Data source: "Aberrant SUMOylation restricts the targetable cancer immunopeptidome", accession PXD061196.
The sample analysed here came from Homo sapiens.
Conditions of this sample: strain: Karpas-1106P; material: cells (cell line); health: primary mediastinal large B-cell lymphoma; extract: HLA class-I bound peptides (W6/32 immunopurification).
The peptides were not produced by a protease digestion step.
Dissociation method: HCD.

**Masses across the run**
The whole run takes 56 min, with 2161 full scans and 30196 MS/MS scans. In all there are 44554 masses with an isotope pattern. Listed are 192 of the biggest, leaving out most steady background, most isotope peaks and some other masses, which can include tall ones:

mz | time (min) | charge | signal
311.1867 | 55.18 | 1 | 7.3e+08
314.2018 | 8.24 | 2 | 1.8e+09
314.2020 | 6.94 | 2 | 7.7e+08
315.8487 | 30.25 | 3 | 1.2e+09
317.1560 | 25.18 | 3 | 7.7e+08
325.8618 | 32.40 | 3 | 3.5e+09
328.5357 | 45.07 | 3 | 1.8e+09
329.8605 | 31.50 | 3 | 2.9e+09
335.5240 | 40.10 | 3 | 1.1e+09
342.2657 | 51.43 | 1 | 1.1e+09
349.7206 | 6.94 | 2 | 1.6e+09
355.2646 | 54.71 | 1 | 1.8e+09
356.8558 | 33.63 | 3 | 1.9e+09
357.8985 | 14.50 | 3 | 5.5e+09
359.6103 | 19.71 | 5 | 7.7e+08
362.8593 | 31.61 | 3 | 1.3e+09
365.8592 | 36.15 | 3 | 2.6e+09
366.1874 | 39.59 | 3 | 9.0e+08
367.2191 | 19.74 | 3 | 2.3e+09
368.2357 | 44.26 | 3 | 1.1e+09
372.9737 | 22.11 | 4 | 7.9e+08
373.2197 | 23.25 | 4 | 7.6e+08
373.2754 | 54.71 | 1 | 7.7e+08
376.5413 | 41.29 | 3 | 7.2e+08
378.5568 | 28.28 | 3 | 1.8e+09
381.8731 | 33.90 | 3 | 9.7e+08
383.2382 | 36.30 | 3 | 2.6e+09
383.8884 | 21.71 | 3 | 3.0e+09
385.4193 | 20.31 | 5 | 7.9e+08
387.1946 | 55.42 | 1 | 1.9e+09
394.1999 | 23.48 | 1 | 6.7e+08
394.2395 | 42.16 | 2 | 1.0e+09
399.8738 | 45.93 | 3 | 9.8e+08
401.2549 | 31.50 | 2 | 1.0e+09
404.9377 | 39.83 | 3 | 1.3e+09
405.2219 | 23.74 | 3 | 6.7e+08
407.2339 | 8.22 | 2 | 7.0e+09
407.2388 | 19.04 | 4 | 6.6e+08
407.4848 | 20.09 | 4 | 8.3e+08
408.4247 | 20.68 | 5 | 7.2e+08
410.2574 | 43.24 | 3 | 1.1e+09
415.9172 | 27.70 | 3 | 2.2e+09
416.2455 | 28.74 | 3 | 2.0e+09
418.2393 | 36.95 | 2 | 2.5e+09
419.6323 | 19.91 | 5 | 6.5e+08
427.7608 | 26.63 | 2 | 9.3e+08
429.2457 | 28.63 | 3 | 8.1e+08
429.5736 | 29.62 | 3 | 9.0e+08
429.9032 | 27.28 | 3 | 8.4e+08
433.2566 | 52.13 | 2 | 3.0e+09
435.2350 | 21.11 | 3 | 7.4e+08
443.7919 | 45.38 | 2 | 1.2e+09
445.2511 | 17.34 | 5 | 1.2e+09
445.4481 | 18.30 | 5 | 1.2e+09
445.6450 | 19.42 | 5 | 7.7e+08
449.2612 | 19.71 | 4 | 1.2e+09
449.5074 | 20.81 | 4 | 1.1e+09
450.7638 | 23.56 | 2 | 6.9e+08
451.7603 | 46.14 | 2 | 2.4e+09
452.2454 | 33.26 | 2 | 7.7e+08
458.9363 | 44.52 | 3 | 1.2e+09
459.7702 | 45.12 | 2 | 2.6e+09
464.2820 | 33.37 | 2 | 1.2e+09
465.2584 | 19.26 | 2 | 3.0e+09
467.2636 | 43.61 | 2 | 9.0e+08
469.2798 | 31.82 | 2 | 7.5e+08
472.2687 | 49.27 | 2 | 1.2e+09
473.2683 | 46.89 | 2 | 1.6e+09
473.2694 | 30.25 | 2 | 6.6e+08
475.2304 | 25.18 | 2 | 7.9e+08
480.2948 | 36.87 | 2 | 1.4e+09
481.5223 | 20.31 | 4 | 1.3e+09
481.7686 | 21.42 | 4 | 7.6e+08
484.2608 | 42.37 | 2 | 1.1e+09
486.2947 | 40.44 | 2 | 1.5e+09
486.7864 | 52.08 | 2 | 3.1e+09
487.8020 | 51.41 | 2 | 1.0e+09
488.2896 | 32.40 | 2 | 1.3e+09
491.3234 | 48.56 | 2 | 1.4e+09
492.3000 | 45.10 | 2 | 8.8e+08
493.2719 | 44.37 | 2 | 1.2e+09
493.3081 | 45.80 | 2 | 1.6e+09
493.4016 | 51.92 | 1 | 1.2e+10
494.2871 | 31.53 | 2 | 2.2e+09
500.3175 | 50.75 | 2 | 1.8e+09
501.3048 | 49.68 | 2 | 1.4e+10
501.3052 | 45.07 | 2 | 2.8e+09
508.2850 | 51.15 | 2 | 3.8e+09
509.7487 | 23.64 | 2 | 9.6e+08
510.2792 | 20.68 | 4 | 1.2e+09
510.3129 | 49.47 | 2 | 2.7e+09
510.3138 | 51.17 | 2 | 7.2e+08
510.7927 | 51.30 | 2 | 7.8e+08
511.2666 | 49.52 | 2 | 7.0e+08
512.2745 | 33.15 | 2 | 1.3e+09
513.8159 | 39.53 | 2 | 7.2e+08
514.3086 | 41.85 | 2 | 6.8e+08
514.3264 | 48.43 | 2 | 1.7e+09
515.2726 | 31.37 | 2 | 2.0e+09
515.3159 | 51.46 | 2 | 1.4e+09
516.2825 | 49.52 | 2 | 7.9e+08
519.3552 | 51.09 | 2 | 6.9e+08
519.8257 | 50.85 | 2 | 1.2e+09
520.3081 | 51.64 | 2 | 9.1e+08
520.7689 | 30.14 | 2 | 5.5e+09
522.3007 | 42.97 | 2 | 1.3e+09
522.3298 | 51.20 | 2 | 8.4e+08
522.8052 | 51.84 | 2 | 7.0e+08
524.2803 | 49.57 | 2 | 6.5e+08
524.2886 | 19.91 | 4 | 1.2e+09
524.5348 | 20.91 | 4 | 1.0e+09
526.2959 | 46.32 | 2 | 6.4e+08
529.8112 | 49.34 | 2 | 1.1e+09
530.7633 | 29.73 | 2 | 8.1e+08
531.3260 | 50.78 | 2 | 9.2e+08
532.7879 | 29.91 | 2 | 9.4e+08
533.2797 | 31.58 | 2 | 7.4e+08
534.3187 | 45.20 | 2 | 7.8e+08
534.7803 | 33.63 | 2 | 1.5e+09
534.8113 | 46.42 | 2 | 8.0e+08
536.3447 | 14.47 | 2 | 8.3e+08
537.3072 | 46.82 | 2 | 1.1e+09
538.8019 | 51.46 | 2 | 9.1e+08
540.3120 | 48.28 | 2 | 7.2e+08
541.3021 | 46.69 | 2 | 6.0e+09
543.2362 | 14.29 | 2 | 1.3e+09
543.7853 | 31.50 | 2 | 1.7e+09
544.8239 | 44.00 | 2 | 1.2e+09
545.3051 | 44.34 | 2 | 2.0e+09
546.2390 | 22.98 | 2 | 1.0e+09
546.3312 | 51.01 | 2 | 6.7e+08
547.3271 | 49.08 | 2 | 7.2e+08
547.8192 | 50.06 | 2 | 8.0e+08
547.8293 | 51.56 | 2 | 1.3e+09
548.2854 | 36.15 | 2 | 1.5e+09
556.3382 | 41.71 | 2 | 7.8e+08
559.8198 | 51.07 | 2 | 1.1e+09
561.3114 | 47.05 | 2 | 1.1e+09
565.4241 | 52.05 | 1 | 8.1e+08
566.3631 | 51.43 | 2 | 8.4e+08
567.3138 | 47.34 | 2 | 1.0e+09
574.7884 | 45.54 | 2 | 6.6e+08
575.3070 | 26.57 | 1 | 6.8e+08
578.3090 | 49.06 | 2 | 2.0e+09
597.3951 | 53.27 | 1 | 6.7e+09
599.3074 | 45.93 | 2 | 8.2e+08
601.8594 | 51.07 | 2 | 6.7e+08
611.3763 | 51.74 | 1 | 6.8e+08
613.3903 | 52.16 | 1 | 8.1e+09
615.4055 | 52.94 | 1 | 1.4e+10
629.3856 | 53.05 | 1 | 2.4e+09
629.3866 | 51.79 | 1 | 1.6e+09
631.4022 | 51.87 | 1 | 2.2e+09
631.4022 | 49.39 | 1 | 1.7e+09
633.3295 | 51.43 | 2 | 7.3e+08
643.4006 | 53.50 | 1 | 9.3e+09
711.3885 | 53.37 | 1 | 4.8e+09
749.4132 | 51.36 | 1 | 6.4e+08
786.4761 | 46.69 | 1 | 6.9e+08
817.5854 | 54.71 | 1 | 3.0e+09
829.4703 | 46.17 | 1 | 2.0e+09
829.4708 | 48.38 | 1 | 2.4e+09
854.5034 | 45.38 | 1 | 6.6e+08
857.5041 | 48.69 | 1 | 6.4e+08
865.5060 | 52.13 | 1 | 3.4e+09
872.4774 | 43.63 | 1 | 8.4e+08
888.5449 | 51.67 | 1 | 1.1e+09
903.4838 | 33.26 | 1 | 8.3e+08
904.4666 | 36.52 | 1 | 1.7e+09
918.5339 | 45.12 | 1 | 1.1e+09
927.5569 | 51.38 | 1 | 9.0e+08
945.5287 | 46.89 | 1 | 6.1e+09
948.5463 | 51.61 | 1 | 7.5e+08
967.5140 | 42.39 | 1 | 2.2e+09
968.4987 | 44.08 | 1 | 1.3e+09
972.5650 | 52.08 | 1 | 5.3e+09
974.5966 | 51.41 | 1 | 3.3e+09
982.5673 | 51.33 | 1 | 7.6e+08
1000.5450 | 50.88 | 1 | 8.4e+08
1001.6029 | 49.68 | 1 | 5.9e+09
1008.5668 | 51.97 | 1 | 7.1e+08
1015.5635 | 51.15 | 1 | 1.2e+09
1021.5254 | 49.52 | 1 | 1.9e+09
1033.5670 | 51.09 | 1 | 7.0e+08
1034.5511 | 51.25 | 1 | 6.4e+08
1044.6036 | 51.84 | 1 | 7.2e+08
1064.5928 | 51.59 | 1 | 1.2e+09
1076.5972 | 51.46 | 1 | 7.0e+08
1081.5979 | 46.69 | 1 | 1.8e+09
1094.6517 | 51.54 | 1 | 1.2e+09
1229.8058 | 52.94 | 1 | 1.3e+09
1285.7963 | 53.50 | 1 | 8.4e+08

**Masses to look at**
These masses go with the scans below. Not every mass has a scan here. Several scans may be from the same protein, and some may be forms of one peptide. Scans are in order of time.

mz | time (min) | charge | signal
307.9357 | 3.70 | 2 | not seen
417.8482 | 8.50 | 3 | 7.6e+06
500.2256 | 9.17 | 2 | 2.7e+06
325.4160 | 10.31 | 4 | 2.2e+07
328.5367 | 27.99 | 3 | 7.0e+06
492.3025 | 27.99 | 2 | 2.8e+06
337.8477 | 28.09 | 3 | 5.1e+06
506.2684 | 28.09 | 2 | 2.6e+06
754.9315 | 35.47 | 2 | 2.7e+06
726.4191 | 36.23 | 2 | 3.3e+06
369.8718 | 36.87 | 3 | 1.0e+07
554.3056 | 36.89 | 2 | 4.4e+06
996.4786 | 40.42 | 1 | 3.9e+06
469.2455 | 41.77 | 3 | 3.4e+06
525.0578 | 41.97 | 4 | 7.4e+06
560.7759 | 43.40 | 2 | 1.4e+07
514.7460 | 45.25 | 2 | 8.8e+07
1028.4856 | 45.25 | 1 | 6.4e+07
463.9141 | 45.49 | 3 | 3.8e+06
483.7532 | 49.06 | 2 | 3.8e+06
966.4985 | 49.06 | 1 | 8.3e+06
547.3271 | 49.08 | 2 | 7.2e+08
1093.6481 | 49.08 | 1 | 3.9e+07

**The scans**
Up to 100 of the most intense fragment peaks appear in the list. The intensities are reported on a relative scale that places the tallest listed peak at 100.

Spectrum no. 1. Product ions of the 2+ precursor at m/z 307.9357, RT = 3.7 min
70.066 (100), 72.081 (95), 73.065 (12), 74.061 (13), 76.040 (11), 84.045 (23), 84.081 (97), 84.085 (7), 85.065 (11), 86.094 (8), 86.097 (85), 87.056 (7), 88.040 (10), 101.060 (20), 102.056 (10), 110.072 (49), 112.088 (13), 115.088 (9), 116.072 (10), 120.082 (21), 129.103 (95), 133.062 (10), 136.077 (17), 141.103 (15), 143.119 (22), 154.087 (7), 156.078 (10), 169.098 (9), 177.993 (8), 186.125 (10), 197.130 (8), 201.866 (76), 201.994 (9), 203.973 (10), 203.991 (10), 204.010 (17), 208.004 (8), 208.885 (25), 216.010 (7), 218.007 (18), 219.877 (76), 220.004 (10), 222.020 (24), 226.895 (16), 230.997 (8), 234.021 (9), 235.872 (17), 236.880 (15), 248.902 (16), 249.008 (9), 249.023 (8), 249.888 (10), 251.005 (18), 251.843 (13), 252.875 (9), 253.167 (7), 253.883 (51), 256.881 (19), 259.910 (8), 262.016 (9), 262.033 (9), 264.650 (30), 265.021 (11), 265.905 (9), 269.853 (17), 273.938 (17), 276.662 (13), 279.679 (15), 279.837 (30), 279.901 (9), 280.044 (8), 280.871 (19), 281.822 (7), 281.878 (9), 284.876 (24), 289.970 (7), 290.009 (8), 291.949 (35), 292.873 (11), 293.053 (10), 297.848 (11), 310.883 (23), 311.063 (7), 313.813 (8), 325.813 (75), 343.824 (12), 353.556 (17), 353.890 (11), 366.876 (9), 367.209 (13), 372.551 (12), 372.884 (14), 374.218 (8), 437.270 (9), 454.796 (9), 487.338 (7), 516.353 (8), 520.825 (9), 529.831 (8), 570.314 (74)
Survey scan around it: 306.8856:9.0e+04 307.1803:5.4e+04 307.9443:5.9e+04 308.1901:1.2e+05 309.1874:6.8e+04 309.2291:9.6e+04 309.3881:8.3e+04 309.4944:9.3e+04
ID: no confident match

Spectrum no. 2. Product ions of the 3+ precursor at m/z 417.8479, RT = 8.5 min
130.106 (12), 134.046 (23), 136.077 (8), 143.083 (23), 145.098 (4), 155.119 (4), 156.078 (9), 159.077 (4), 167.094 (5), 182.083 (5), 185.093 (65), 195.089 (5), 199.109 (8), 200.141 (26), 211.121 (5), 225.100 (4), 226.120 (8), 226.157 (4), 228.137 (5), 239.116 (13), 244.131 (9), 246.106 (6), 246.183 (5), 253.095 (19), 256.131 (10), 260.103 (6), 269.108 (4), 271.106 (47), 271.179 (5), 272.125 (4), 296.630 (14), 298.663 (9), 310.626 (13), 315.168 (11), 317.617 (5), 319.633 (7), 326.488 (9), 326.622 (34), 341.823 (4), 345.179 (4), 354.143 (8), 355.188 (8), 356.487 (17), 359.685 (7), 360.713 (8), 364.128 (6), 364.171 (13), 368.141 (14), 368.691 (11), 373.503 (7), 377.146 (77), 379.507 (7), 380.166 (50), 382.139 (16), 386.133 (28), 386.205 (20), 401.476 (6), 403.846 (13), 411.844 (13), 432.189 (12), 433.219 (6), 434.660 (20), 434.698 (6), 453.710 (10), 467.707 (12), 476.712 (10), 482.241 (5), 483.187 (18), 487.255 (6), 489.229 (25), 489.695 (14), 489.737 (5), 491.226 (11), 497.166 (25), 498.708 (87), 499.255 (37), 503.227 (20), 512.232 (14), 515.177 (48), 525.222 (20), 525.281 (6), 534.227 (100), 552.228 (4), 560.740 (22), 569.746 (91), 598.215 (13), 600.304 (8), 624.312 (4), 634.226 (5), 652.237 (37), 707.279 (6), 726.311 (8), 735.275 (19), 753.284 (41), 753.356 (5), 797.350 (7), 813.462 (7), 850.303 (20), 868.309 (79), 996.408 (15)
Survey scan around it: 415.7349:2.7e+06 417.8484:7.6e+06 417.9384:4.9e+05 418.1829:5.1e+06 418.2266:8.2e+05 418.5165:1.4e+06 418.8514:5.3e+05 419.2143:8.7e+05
ID: [Acetyl]-AAAKDTHEDHD (confidence 99%)
Source protein: Ran-specific GTPase-activating protein (RANBP1, P43487)
Marked peaks: 134.046: y1; 143.083: internal AA; 185.093: b2; 200.141: internal AK; 211.121: internal TH-CO; 228.137: a3; 239.116: internal TH; 244.131: internal KD; 253.095: y2-H2O; 256.131: b3; 271.106: y2; 271.179: internal AAK; 315.168: internal AKD; 317.617: y5-H2O^2+; 326.622: y5^2+; 345.179: internal KDT; 354.143: internal DTH; 356.487: y9^3+; 364.128: internal HED-H2O; 368.141: y6-H2O^2+; 377.146: y6^2+; 380.166: y10^3+; 382.139: internal HED; 386.133: y3; 386.205: internal AAKD; 411.844: parent-H2O^3+; 434.660: y7^2+; 482.241: internal KDTH; 483.187: internal DTHE; 491.226: b9^2+; 497.166: y4-H2O; 498.708: y8^2+; 499.255: b5; 515.177: y4; 525.222: y9-H2O^2+; 534.227: y9^2+; 560.740: y10-H2O^2+; 569.746: y10^2+; 600.304: b6; 634.226: y5-H2O; 652.237: y5; 735.275: y6-H2O; 753.284: y6; 850.303: y7-H2O; 868.309: y7; 996.408: y8

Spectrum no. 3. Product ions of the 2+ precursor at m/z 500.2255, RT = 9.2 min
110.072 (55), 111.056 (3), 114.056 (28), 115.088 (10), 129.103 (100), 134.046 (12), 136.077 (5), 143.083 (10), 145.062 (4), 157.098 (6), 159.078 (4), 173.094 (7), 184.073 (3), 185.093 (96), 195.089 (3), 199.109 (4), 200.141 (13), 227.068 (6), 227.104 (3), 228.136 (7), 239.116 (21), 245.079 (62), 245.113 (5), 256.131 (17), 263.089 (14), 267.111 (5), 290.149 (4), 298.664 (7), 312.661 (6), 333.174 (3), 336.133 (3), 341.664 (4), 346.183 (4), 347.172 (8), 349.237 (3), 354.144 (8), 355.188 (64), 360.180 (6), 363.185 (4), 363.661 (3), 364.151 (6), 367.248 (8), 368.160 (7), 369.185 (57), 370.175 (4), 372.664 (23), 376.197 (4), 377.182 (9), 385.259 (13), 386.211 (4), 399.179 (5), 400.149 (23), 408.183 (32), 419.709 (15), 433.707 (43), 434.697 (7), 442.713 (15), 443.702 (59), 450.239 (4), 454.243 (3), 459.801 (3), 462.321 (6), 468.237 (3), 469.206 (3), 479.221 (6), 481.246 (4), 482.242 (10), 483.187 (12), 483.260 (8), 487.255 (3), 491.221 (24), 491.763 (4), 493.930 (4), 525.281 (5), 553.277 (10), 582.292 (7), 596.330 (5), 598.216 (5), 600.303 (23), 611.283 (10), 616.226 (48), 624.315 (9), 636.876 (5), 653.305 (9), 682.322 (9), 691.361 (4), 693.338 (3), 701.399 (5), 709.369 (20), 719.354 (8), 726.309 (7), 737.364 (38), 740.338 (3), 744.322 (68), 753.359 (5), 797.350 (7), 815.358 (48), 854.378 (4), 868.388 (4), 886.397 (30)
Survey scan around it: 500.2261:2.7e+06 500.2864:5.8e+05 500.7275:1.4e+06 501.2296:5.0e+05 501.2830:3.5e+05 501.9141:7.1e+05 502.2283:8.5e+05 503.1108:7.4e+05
Relative to scan 2, the neutral mass is about 252.09 Da lighter. Shared peaks include scan 2's b2, b3, b6 and y1. Shifted by that mass, divided by the ion's charge: scan 2's y4 to 263.089 (y2 here), y5 to 400.149 (y3 here), y7 to 616.226 (y5 here), y8 to 744.322 (y6 here), y8^2+ to 372.664 (y6^2+ here).
ID: [Acetyl]-AAAKDTHED (confidence 99%)
Source protein: Ran-specific GTPase-activating protein (RANBP1, P43487)
Marked peaks: 110.072: immonium H; 114.056: b1; 115.088: internal AA-CO; 134.046: y1; 143.083: internal AA; 157.098: a2; 185.093: b2; 200.141: internal AK; 228.136: a3; 239.116: internal TH; 245.079: y2-H2O; 256.131: b3; 263.089: y2; 267.111: internal HE; 336.133: internal DTH-H2O; 354.144: internal DTH; 360.180: b7-H2O^2+; 363.661: y6-H2O^2+; 364.151: y6-NH3^2+; 368.160: internal THE; 369.185: b7^2+; 372.664: y6^2+; 399.179: y7-H2O^2+; 400.149: y3; 408.183: y7^2+; 433.707: b8^2+; 434.697: y8-H2O^2+; 443.702: y8^2+; 481.246: b5-H2O; 482.242: internal KDTH; 483.187: y4-H2O; 491.221: parent-H2O^2+; 582.292: b6-H2O; 598.216: y5-H2O; 600.303: b6; 616.226: y5; 709.369: a7; 719.354: b7-H2O; 726.309: y6-H2O; 737.364: b7; 744.322: y6; 797.350: y7-H2O; 815.358: y7; 868.388: y8-H2O; 886.397: y8

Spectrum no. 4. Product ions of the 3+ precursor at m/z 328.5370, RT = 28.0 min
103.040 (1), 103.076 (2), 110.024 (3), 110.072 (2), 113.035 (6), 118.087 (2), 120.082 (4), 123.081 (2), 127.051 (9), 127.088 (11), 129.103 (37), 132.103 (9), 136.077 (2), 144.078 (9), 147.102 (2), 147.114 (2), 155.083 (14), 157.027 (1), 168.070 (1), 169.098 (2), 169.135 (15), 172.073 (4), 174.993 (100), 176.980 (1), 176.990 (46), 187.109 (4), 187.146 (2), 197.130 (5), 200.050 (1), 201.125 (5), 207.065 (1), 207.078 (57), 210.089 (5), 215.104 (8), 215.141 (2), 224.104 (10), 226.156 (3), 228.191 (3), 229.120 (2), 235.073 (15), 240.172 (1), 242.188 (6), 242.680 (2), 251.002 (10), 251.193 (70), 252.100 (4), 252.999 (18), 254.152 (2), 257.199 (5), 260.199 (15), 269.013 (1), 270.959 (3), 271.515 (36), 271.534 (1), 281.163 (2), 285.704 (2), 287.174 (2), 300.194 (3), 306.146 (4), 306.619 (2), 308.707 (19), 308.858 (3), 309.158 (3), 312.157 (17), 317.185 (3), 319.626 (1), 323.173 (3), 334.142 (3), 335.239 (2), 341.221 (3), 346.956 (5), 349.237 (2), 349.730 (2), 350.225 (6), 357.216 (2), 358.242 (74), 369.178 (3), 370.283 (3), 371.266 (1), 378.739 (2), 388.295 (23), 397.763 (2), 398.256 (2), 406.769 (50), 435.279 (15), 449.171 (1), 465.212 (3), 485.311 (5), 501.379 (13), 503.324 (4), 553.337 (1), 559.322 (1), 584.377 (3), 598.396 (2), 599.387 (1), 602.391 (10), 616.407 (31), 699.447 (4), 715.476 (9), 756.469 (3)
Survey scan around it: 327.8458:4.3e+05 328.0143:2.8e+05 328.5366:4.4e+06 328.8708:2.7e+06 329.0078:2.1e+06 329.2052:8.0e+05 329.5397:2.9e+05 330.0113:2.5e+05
ID: NGPVDLKKI (confidence 99%)
Source protein: Caspase-3 (CASP3, P42574)
Marked peaks: 132.103: y1; 144.078: a2; 172.073: b2; 242.188: y2-H2O; 242.680: y4-NH3^2+; 251.193: y4^2+; 252.100: b3-NH3; 254.152: internal GPV; 260.199: y2; 271.515: y7^3+; 300.194: y5-NH3^2+; 308.707: y5^2+; 312.157: internal PVD; 349.237: y6-H2O^2+; 349.730: y6-NH3^2+; 357.216: internal DLK; 358.242: y6^2+; 369.178: internal GPVD; 370.283: y3-H2O; 371.266: y3-NH3; 388.295: y3; 397.763: y7-H2O^2+; 398.256: y7-NH3^2+; 406.769: y7^2+; 435.279: y8^2+; 465.212: b5-H2O; 485.311: internal DLKK; 501.379: y4; 553.337: internal PVDLK; 598.396: y5-H2O; 599.387: y5-NH3; 616.407: y5; 715.476: y6

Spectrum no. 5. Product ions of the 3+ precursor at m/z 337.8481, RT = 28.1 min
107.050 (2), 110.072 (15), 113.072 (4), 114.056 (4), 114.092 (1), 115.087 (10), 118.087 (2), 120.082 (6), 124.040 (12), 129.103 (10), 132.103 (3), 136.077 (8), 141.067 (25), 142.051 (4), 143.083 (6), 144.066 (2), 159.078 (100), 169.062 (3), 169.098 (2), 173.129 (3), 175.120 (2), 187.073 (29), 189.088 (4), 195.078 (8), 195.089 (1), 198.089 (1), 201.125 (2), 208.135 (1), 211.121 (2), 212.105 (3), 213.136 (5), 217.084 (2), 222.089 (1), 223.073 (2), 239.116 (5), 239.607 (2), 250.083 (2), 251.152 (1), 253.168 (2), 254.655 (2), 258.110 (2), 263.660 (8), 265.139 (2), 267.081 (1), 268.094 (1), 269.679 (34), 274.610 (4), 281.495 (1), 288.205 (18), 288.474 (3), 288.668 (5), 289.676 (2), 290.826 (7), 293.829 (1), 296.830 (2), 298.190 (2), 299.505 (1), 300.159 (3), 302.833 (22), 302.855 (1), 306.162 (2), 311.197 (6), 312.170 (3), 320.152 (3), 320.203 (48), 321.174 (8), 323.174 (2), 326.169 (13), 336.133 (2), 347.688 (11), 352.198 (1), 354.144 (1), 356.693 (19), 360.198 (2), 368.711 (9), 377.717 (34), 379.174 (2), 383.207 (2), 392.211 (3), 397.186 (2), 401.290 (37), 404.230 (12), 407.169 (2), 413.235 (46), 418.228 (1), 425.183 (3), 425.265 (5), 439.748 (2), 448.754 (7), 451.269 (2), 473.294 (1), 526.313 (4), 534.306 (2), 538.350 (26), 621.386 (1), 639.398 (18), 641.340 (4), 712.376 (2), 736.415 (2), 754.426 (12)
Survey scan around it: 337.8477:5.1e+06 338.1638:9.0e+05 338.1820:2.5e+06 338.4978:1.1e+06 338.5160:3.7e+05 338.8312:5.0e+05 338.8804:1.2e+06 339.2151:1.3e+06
ID: DAADTHLRI (confidence 99%)
Source protein: Guanidinoacetate N-methyltransferase (GAMT, Q14353)
Marked peaks: 110.072: immonium H; 114.092: y1-H2O; 115.087: internal AA-CO; 132.103: y1; 143.083: internal AA; 159.078: a2; 169.062: b2-H2O; 187.073: b2; 189.088: internal DT-CO; 211.121: internal TH-CO; 217.084: internal DT; 239.116: internal TH; 251.152: internal HL; 258.110: b3; 269.679: y4^2+; 288.205: y2; 299.505: y8^3+; 311.197: y5-H2O^2+; 320.203: y5^2+; 336.133: internal DTH-H2O; 352.198: internal THL; 354.144: internal DTH; 368.711: y6-H2O^2+; 377.717: y6^2+; 401.290: y3; 404.230: y7-H2O^2+; 413.235: y7^2+; 425.183: internal ADTH; 439.748: y8-H2O^2+; 448.754: y8^2+; 538.350: y4; 621.386: y5-H2O; 639.398: y5; 736.415: y6-H2O; 754.426: y6

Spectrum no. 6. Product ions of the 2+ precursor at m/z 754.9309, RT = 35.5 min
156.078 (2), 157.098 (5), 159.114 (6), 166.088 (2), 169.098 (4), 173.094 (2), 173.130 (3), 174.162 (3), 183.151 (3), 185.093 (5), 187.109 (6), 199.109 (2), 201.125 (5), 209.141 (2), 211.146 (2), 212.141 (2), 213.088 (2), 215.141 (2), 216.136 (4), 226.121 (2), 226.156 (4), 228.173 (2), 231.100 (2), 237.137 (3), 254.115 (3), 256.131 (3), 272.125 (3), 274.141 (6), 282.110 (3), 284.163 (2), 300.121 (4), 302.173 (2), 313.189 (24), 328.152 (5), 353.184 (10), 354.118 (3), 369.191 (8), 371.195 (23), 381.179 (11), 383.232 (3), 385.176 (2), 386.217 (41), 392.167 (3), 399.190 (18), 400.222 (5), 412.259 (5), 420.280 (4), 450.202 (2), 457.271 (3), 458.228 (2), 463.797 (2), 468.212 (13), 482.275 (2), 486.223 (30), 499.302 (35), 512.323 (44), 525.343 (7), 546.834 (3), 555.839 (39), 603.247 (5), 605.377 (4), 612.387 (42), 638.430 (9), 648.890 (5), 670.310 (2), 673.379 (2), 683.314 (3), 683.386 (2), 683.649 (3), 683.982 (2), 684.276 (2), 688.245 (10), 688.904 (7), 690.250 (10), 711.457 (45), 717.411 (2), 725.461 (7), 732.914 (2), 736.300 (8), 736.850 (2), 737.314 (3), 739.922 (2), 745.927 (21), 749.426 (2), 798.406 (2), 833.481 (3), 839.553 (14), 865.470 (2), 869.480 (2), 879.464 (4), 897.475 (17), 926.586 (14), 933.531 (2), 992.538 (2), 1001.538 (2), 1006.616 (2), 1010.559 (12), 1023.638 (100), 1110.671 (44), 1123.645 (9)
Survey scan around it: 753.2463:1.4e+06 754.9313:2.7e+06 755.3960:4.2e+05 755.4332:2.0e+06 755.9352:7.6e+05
ID: [Gln->pyro-Glu]-QTSVSPSKVILPRGG (confidence 99%)
Source protein: Intercellular adhesion molecule 1 (ICAM1, P05362)
Marked peaks: 159.114: internal SV-CO; 169.098: internal SV-H2O; 183.151: internal LP-CO; 185.093: a2; 187.109: internal SV; 211.146: internal LP; 213.088: b2; 216.136: internal SK; 228.173: internal KV; 256.131: internal SVS-H2O; 272.125: a3; 274.141: internal SVS; 282.110: b3-H2O; 284.163: internal VSP; 300.121: b3; 313.189: internal PSK; 369.191: y4-NH3; 371.195: a4; 381.179: b4-H2O; 386.217: y4; 399.190: b4; 400.222: internal SPSK; 412.259: internal PSKV; 420.280: y8^2+; 458.228: a5; 463.797: y9^2+; 468.212: b5-H2O; 482.275: y5-NH3; 486.223: b5; 499.302: y5; 512.323: y10^2+; 525.343: internal PSKVI; 546.834: y11-H2O^2+; 555.839: y11^2+; 605.377: y12^2+; 612.387: y6; 638.430: internal PSKVIL; 648.890: y13^2+; 670.310: b7; 688.904: b13^2+; 711.457: y7; 717.411: b14^2+; 745.927: parent-H2O^2+; 798.406: b8; 839.553: y8; 869.480: a9; 879.464: b9-H2O; 897.475: b9; 926.586: y9; 1006.616: y10-NH3; 1010.559: b10; 1023.638: y10; 1110.671: y11; 1123.645: b11

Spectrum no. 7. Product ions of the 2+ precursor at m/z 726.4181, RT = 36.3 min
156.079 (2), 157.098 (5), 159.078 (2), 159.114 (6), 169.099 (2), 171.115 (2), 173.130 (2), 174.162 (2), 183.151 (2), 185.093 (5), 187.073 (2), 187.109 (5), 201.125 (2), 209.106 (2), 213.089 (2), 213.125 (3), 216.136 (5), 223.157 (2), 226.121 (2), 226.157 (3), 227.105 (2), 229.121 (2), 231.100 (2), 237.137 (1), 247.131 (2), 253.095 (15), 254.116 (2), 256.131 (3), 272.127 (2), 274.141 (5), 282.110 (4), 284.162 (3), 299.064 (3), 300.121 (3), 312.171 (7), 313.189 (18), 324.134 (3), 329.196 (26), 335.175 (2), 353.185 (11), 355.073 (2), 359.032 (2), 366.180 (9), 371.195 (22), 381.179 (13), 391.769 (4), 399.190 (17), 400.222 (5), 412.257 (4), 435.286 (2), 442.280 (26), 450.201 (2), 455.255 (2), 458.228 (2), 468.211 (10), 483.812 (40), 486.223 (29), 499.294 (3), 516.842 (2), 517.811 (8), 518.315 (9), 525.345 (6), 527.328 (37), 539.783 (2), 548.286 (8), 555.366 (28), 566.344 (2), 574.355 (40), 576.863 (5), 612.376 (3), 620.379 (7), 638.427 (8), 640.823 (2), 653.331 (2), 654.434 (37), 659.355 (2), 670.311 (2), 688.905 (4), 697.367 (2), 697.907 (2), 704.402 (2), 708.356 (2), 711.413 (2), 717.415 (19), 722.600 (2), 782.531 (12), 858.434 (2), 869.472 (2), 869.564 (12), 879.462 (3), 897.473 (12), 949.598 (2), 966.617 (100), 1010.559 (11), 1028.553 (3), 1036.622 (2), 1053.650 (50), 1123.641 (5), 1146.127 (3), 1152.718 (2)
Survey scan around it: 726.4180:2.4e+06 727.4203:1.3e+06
Compared with scan 6, this peptide measures about 57.03 Da lighter. Shared peaks include that scan's b3, b4, b5, b7, b9, b10, b11 and b13^2+. Shifted by that mass: scan 6's y4 to 329.196 (y3 here), y5 to 442.280 (y4 here), y6 to 555.366 (y5 here), y7 to 654.434 (y6 here), y8 to 782.531 (y7 here).
ID: [Gln->pyro-Glu]-QTSVSPSKVILPRG (confidence 99%)
Source protein: Intercellular adhesion molecule 1 (ICAM1, P05362)
Marked peaks: 159.114: internal SV-CO; 169.099: internal SV-H2O; 185.093: a2; 187.109: internal SV; 213.089: b2; 216.136: internal SK; 256.131: internal SVS-H2O; 272.127: a3; 274.141: internal SVS; 282.110: b3-H2O; 284.162: internal VSP; 300.121: b3; 312.171: y3-NH3; 313.189: internal PSK; 329.196: y3; 371.195: a4; 381.179: b4-H2O; 391.769: y7^2+; 399.190: b4; 400.222: internal SPSK; 412.257: internal PSKV; 435.286: y8^2+; 442.280: y4; 458.228: a5; 468.211: b5-H2O; 483.812: y9^2+; 486.223: b5; 525.345: internal PSKVI; 527.328: y10^2+; 555.366: y5; 576.863: y11^2+; 620.379: y12^2+; 638.427: internal PSKVIL; 654.434: y6; 670.311: b7; 688.905: b13^2+; 717.415: parent-H2O^2+; 782.531: y7; 869.564: y8; 879.462: b9-H2O; 897.473: b9; 949.598: y9-NH3; 966.617: y9; 1010.559: b10; 1036.622: y10-NH3; 1053.650: y10; 1123.641: b11; 1152.718: y11

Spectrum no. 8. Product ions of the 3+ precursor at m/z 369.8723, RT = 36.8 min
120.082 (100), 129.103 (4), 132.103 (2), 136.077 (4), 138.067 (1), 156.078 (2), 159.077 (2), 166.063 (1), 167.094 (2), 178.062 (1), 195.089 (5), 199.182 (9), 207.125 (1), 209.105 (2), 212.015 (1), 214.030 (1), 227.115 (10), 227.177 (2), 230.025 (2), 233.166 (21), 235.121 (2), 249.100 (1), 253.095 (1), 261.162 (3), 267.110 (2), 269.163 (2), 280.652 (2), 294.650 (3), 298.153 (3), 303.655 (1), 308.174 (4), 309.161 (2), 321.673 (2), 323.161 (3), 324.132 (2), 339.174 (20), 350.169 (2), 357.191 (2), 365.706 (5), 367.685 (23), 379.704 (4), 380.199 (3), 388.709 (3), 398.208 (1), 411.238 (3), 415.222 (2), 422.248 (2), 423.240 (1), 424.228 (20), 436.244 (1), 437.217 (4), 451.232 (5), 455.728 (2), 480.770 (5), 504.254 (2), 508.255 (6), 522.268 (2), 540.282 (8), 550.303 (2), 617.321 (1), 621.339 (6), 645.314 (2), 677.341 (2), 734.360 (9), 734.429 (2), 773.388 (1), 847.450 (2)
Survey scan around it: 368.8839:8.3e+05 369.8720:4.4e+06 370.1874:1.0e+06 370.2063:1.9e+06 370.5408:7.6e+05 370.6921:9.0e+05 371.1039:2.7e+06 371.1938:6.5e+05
ID: FLLGHEIAHA (confidence 99%)
Source protein: Metalloendopeptidase OMA1, mitochondrial (OMA1, Q96E52)
Marked peaks: 120.082: immonium F; 167.094: internal GH-CO; 195.089: internal GH; 199.182: internal LL-CO; 209.105: y2-H2O; 227.115: y2; 227.177: internal LL; 233.166: a2; 249.100: internal HE-H2O; 261.162: b2; 267.110: internal HE; 298.153: y3; 308.174: internal LGH; 324.132: internal GHE; 339.174: y6^2+; 367.685: y7^2+; 411.238: y4; 415.222: y8-H2O^2+; 424.228: y8^2+; 437.217: internal LGHE; 451.232: internal HEIA; 480.770: y9^2+; 522.268: y5-H2O; 540.282: y5; 677.341: y6; 734.360: y7; 847.450: y8

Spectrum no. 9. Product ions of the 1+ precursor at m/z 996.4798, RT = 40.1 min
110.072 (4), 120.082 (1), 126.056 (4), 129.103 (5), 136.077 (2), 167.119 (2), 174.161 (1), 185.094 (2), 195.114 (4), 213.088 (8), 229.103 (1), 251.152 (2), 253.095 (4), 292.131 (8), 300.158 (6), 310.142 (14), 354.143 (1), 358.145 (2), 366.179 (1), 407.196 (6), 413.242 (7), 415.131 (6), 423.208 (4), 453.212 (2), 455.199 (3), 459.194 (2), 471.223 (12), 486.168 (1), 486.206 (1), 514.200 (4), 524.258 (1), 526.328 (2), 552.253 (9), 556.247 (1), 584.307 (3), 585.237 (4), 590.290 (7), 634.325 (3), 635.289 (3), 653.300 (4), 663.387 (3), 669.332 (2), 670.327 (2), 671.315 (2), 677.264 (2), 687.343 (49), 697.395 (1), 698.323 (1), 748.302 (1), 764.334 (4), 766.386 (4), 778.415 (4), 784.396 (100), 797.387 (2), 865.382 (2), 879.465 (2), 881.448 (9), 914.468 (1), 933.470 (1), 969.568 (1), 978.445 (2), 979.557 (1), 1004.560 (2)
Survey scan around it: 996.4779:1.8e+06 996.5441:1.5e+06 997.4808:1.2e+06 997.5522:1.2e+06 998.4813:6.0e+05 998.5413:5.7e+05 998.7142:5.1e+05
ID: DPPPPMETI (confidence 99%)
Source protein: Importin subunit alpha-3 (KPNA4, O00629)
Marked peaks: 167.119: internal PP-CO; 185.094: a2; 195.114: internal PP; 213.088: b2; 229.103: internal PM; 310.142: b3; 358.145: internal PME; 407.196: b4; 423.208: internal PPPM; 455.199: internal PPME; 459.194: internal PMET; 552.253: internal PPPME; 556.247: internal PPMET; 590.290: y5; 635.289: b6; 653.300: internal PPPMET; 669.332: y6-H2O; 687.343: y6; 764.334: b7; 766.386: y7-H2O; 784.396: y7; 865.382: b8; 881.448: y8

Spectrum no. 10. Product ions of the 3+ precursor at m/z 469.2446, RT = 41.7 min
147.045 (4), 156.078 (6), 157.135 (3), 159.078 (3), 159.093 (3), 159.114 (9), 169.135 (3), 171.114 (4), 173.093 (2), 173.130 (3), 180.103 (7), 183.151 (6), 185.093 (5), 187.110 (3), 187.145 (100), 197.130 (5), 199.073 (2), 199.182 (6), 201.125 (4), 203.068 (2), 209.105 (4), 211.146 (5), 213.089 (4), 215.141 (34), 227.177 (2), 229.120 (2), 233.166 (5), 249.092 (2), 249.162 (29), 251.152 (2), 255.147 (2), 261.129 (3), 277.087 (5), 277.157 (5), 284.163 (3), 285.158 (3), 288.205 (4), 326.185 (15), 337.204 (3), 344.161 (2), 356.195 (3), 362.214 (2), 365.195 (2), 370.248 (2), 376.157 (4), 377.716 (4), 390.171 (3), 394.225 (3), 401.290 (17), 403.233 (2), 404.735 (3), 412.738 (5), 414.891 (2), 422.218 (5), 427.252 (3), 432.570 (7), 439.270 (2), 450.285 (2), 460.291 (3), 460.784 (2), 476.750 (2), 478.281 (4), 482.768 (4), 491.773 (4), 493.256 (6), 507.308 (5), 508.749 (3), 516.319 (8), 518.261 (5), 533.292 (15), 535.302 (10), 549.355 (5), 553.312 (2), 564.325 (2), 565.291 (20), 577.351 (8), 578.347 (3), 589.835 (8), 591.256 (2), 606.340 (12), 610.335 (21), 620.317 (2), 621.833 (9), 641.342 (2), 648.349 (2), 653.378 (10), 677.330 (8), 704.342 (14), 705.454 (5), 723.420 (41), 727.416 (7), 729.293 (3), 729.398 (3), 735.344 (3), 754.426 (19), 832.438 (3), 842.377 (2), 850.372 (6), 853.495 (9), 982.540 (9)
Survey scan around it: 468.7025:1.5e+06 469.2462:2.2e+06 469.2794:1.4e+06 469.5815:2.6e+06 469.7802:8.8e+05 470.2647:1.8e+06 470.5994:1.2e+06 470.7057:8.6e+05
ID: YLM[Oxidation]EVTHDLRL (confidence 99%)
Source protein: Leucine--tRNA ligase, cytoplasmic (LARS1, Q9P2J5)
Marked peaks: 249.162: a2; 277.157: b2; 288.205: y2; 376.157: internal M[Oxidation]EV; 377.716: y6^2+; 390.171: internal LM[Oxidation]E; 401.290: y3; 414.891: y10^3+; 427.252: y7^2+; 482.768: y8-H2O^2+; 491.773: y8^2+; 516.319: y4; 533.292: y9-CH4SO^2+; 565.291: y9^2+; 589.835: y10-CH4SO^2+; 621.833: y10^2+; 653.378: y5; 735.344: b6-H2O; 754.426: y6; 853.495: y7; 982.540: y8

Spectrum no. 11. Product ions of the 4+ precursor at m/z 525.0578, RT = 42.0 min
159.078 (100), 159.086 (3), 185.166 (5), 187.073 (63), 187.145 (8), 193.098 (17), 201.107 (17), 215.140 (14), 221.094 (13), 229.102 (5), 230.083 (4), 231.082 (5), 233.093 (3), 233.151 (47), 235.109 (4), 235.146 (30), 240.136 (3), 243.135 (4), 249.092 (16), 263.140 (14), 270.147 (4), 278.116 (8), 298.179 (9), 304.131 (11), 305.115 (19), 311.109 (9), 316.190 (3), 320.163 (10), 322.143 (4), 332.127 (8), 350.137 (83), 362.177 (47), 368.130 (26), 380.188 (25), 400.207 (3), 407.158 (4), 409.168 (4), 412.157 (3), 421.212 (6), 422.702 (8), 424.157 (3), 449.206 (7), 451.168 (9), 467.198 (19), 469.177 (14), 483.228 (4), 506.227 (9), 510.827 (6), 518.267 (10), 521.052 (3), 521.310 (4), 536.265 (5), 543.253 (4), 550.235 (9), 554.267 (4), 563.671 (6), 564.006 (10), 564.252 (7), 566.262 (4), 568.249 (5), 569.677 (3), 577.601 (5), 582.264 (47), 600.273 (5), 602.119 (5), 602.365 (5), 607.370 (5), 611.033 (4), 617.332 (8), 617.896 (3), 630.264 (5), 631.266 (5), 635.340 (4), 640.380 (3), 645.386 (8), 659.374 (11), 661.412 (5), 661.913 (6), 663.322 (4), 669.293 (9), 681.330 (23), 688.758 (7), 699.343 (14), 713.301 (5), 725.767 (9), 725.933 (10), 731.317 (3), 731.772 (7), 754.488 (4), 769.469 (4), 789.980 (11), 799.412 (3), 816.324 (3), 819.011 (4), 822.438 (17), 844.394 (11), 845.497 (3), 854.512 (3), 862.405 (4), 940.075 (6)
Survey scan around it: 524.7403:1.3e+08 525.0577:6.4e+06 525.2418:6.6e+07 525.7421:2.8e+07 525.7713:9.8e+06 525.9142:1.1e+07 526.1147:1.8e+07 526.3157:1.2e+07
ID: none found

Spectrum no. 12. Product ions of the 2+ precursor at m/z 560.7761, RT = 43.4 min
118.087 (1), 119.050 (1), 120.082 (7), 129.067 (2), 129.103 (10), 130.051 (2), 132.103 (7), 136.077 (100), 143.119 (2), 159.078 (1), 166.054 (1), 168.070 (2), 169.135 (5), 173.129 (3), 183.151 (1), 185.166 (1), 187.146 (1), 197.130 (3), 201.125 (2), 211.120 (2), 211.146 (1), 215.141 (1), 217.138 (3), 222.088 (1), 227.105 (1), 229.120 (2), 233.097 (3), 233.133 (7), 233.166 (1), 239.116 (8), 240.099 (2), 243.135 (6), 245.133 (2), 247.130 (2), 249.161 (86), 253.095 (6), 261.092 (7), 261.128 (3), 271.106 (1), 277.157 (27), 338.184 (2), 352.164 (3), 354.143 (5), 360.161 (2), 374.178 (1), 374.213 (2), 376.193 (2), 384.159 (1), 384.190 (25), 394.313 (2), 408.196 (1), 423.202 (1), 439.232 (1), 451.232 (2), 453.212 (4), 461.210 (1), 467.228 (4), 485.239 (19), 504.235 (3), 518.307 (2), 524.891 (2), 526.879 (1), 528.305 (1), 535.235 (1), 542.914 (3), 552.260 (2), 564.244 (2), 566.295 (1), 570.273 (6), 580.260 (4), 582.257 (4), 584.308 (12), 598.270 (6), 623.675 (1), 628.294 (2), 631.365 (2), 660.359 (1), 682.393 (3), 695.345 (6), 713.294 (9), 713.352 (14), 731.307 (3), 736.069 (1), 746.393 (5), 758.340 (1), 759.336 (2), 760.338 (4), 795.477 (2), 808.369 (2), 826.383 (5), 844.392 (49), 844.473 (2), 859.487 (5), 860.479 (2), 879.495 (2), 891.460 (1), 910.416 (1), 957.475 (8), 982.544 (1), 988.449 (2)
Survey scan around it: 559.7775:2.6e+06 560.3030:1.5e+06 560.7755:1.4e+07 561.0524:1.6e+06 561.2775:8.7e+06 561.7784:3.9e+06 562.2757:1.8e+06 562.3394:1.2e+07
ID: YLMEVTHDL (confidence 99%)
Source protein: Leucine--tRNA ligase, cytoplasmic (LARS1, Q9P2J5)
Marked peaks: 132.103: y1; 136.077: immonium Y; 173.129: internal VT-CO; 201.125: internal VT; 211.120: internal TH-CO; 217.138: internal LM-CO; 229.120: y2-H2O; 233.097: internal ME-CO; 239.116: internal TH; 245.133: internal LM; 247.130: y2; 249.161: a2; 253.095: internal HD; 261.092: internal ME; 277.157: b2; 338.184: internal VTH; 354.143: internal THD; 360.161: internal MEV; 374.178: internal LME; 384.190: y3; 408.196: b3; 453.212: internal VTHD; 461.210: internal MEVT; 467.228: y4-H2O; 485.239: y4; 552.260: parent-NH3^2+; 566.295: y5-H2O; 584.308: y5; 695.345: y6-H2O; 713.352: y6; 826.383: y7-H2O; 844.392: y7; 957.475: y8

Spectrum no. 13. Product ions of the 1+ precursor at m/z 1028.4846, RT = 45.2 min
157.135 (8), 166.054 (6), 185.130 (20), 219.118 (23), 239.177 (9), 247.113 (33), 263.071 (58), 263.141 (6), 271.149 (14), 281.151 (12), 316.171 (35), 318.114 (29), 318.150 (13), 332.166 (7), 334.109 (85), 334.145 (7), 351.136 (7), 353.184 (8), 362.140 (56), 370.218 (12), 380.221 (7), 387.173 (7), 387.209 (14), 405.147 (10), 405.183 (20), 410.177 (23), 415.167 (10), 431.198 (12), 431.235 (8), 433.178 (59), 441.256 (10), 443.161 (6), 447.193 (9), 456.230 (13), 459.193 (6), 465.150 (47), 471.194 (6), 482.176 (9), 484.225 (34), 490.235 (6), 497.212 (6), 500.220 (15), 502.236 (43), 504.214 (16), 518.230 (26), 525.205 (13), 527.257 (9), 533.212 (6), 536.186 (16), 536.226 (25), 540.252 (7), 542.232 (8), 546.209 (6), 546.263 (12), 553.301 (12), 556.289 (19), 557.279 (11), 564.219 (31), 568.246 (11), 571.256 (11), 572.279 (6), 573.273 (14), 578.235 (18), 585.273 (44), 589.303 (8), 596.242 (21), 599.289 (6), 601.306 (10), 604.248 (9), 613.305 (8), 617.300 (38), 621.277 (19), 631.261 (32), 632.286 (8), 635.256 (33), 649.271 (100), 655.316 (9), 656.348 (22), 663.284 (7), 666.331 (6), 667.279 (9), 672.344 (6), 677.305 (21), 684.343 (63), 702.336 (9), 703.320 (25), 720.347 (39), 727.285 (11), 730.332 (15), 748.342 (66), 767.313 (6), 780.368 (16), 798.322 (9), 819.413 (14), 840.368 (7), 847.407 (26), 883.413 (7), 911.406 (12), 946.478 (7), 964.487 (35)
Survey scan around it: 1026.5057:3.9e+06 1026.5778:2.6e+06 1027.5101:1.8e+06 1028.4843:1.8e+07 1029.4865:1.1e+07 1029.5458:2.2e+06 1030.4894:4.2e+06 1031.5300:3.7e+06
ID: ALMADM[Oxidation]VYV (confidence 99%)
Source protein: U5 small nuclear ribonucleoprotein 200 kDa helicase (SNRNP200, O75643)
Marked peaks: 157.135: a2; 185.130: b2; 263.141: y2-H2O; 281.151: y2; 316.171: b3; 318.114: internal MAD; 334.109: internal ADM[Oxidation]; 362.140: internal DM[Oxidation]V; 380.221: y3; 387.209: b4; 410.177: internal M[Oxidation]VY; 431.198: internal LMAD; 433.178: internal ADM[Oxidation]V; 465.150: internal MADM[Oxidation]; 484.225: b5-H2O; 502.236: b5; 525.205: internal DM[Oxidation]VY; 527.257: y4; 585.273: b6-CH4SO; 621.277: a6; 631.261: b6-H2O; 649.271: b6; 684.343: b7-CH4SO; 720.347: a7; 730.332: b7-H2O; 748.342: b7; 780.368: y7-CH4SO; 847.407: b8-CH4SO; 883.413: a8; 911.406: b8; 964.487: parent-CH4SO

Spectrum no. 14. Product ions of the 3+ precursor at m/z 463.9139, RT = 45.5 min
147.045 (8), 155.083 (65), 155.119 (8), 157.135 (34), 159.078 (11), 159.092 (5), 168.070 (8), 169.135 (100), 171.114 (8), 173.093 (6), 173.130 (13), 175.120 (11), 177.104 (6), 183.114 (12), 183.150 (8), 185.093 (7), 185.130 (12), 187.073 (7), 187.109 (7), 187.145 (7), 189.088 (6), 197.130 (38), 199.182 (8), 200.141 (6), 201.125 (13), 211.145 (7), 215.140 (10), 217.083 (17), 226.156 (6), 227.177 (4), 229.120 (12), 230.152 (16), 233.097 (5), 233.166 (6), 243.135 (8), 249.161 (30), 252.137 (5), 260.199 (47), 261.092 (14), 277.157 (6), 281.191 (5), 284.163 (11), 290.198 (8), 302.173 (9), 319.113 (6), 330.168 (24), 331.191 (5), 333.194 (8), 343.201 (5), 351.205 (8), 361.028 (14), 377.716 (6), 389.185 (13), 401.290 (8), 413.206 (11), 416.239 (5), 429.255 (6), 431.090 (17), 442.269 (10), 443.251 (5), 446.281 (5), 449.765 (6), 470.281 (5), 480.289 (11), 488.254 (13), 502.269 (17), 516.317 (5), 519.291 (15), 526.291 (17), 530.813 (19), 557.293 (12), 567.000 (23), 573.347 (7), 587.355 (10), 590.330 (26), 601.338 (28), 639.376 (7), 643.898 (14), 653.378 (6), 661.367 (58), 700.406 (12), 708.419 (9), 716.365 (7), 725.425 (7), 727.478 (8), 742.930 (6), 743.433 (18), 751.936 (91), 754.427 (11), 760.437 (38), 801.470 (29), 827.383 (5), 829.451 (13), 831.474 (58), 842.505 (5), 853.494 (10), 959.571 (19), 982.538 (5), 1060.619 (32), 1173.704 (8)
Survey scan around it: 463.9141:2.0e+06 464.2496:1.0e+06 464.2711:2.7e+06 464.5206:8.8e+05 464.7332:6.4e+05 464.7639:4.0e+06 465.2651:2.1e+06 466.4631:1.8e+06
Against scan 10, this peptide measures about 15.99 Da lighter. Recurring here: that scan's b2, y3, y4, y5, y6, y6^2+, y7 and y8. Moved by the same mass, divided by the ion's charge: that scan's y9^2+ to 557.293.
ID: YLMEVTHDLRL (confidence 90%)
Source protein: Leucine--tRNA ligase, cytoplasmic (LARS1, Q9P2J5)
Marked peaks: 249.161: a2; 277.157: b2; 377.716: y6^2+; 401.290: y3; 516.317: y4; 557.293: y9^2+; 653.378: y5; 754.427: y6; 853.494: y7; 982.538: y8

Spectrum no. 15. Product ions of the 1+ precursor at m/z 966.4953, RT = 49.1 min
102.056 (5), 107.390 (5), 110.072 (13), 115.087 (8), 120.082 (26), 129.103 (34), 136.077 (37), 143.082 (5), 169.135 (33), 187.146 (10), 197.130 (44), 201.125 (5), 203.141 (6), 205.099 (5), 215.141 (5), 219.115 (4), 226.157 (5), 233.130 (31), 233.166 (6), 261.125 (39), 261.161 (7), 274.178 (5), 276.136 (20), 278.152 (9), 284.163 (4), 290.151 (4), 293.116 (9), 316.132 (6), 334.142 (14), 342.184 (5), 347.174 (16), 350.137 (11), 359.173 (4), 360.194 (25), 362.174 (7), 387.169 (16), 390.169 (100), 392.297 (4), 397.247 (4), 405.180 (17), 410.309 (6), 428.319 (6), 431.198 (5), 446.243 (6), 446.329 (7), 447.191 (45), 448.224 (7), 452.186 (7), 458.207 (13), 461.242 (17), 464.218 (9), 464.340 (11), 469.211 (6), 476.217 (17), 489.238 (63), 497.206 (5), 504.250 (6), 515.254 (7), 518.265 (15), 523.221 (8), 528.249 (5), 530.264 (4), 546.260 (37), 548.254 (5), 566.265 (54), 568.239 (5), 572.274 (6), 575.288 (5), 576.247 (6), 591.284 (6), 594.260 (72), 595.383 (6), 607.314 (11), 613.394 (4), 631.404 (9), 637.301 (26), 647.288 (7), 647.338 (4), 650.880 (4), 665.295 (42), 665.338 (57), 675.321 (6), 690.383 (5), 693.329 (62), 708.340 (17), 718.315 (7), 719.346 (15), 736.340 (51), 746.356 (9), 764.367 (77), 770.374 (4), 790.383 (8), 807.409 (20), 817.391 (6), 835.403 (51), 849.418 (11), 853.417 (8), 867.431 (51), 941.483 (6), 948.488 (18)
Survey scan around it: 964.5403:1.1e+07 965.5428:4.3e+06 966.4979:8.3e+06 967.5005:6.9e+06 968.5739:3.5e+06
ID: VPYEGFAAL (confidence 98%)
Source protein: E3 ubiquitin-protein ligase HECW1 (HECW1, Q76N89)
Marked peaks: 102.056: immonium E; 120.082: immonium F; 136.077: immonium Y; 169.135: a2; 197.130: b2; 203.141: y2; 274.178: y3; 276.136: internal GFA; 290.151: internal FAA; 316.132: internal EGF-H2O; 334.142: internal EGF; 347.174: internal GFAA; 350.137: internal YEG; 360.194: b3; 390.169: internal PYE; 405.180: internal EGFA; 447.191: internal PYEG; 461.242: a4; 489.238: b4; 497.206: internal YEGF; 518.265: a5; 528.249: b5-H2O; 546.260: b5; 594.260: internal PYEGF; 607.314: y6; 665.295: internal PYEGFA; 665.338: a6; 675.321: b6-H2O; 693.329: b6; 746.356: b7-H2O; 764.367: b7; 770.374: y7; 807.409: a8; 817.391: b8-H2O; 835.403: b8; 849.418: y8-H2O; 867.431: y8; 948.488: parent-H2O

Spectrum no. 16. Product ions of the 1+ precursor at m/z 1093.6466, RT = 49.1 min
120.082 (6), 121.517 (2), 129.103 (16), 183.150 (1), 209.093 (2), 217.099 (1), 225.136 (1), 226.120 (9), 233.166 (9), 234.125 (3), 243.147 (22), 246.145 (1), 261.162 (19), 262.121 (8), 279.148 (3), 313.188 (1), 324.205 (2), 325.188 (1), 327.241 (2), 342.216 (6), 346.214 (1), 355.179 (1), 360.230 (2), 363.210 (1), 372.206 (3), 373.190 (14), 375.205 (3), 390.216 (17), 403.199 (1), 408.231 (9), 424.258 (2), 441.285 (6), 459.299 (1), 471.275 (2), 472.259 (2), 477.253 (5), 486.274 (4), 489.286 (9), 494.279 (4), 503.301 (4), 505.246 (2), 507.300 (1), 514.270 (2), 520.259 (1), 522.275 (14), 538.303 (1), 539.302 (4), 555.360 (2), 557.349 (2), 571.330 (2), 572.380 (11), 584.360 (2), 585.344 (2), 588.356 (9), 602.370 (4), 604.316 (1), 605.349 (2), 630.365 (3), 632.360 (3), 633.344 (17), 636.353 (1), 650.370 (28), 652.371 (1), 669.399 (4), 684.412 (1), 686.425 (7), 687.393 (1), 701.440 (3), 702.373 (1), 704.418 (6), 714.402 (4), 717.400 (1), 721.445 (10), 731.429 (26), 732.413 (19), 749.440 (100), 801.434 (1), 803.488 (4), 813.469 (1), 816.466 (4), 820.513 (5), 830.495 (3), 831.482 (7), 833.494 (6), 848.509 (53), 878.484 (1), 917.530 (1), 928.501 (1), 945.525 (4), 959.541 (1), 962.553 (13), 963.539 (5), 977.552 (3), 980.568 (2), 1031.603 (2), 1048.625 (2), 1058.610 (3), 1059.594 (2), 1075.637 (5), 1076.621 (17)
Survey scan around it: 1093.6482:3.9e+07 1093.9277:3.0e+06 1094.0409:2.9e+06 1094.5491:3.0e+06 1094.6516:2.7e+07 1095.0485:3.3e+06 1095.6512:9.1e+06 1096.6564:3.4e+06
ID: FLFNKVVNL (confidence 99%)
Source protein: Protein yippee-like 5 (YPEL5, P62699)
Marked peaks: 120.082: immonium F; 233.166: a2; 234.125: internal FN-CO; 243.147: internal NK; 246.145: y2; 261.162: b2; 262.121: internal FN; 313.188: internal VVN; 327.241: internal KVV; 342.216: internal NKV; 375.205: internal LFN; 390.216: internal FNK; 408.231: b3; 441.285: internal NKVV; 489.286: internal FNKV; 494.279: a4; 503.301: internal LFNK; 505.246: b4-NH3; 522.275: b4; 555.360: y5-NH3; 572.380: y5; 632.360: b5-H2O; 633.344: b5-NH3; 650.370: b5; 669.399: y6-NH3; 686.425: y6; 721.445: a6; 731.429: b6-H2O; 732.413: b6-NH3; 749.440: b6; 816.466: y7-NH3; 820.513: a7; 830.495: b7-H2O; 831.482: b7-NH3; 833.494: y7; 848.509: b7; 945.525: b8-NH3; 962.553: b8; 1075.637: parent-H2O; 1076.621: parent-NH3

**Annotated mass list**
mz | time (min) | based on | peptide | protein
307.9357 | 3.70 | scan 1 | unknown | -
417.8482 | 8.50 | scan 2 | [Acetyl]-AAAKDTHEDHD | RANBP1
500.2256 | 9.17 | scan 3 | [Acetyl]-AAAKDTHED | RANBP1
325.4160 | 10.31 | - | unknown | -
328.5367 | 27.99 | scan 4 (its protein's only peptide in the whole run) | NGPVDLKKI | CASP3 (rests on one peptide)
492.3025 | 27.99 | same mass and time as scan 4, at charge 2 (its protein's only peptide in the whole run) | NGPVDLKKI | CASP3 (rests on one peptide)
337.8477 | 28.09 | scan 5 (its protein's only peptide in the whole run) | DAADTHLRI | GAMT (rests on one peptide)
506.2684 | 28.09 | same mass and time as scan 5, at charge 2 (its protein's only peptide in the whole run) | DAADTHLRI | GAMT (rests on one peptide)
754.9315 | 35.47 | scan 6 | [Gln->pyro-Glu]-QTSVSPSKVILPRGG | ICAM1
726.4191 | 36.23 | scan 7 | [Gln->pyro-Glu]-QTSVSPSKVILPRG | ICAM1
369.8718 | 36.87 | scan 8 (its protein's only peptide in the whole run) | FLLGHEIAHA | OMA1 (rests on one peptide)
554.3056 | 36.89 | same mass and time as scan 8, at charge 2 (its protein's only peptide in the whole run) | FLLGHEIAHA | OMA1 (rests on one peptide)
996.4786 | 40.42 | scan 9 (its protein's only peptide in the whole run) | DPPPPMETI | KPNA4 (rests on one peptide)
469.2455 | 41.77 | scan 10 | YLM[Oxidation]EVTHDLRL | LARS1
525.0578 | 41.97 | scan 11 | unknown | -
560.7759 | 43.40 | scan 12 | YLMEVTHDL | LARS1
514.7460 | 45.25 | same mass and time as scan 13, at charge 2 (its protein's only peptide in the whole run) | ALMADM[Oxidation]VYV | SNRNP200 (rests on one peptide)
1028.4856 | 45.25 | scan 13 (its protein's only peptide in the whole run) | ALMADM[Oxidation]VYV | SNRNP200 (rests on one peptide)
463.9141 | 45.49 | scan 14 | YLMEVTHDLRL | LARS1
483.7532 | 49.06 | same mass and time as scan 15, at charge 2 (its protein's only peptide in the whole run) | VPYEGFAAL | HECW1 (rests on one peptide)
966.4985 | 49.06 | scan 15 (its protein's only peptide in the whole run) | VPYEGFAAL | HECW1 (rests on one peptide)
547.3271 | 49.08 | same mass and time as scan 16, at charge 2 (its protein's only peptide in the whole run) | FLFNKVVNL | YPEL5 (rests on one peptide)
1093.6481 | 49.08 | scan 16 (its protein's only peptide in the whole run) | FLFNKVVNL | YPEL5 (rests on one peptide)

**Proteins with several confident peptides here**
- Scans 2 and 3: 2 peptides of Ran-specific GTPase-activating protein (RANBP1, P43487). These scans cover residues 2-12 of its 201 residues.
- Scans 6 and 7: 2 peptides of Intercellular adhesion molecule 1 (ICAM1, P05362). These scans cover residues 28-42 of its 532 residues.
- Scans 10, 12 and 14: 2 peptides of Leucine--tRNA ligase, cytoplasmic (LARS1, Q9P2J5). These scans cover residues 901-911 of its 1176 residues.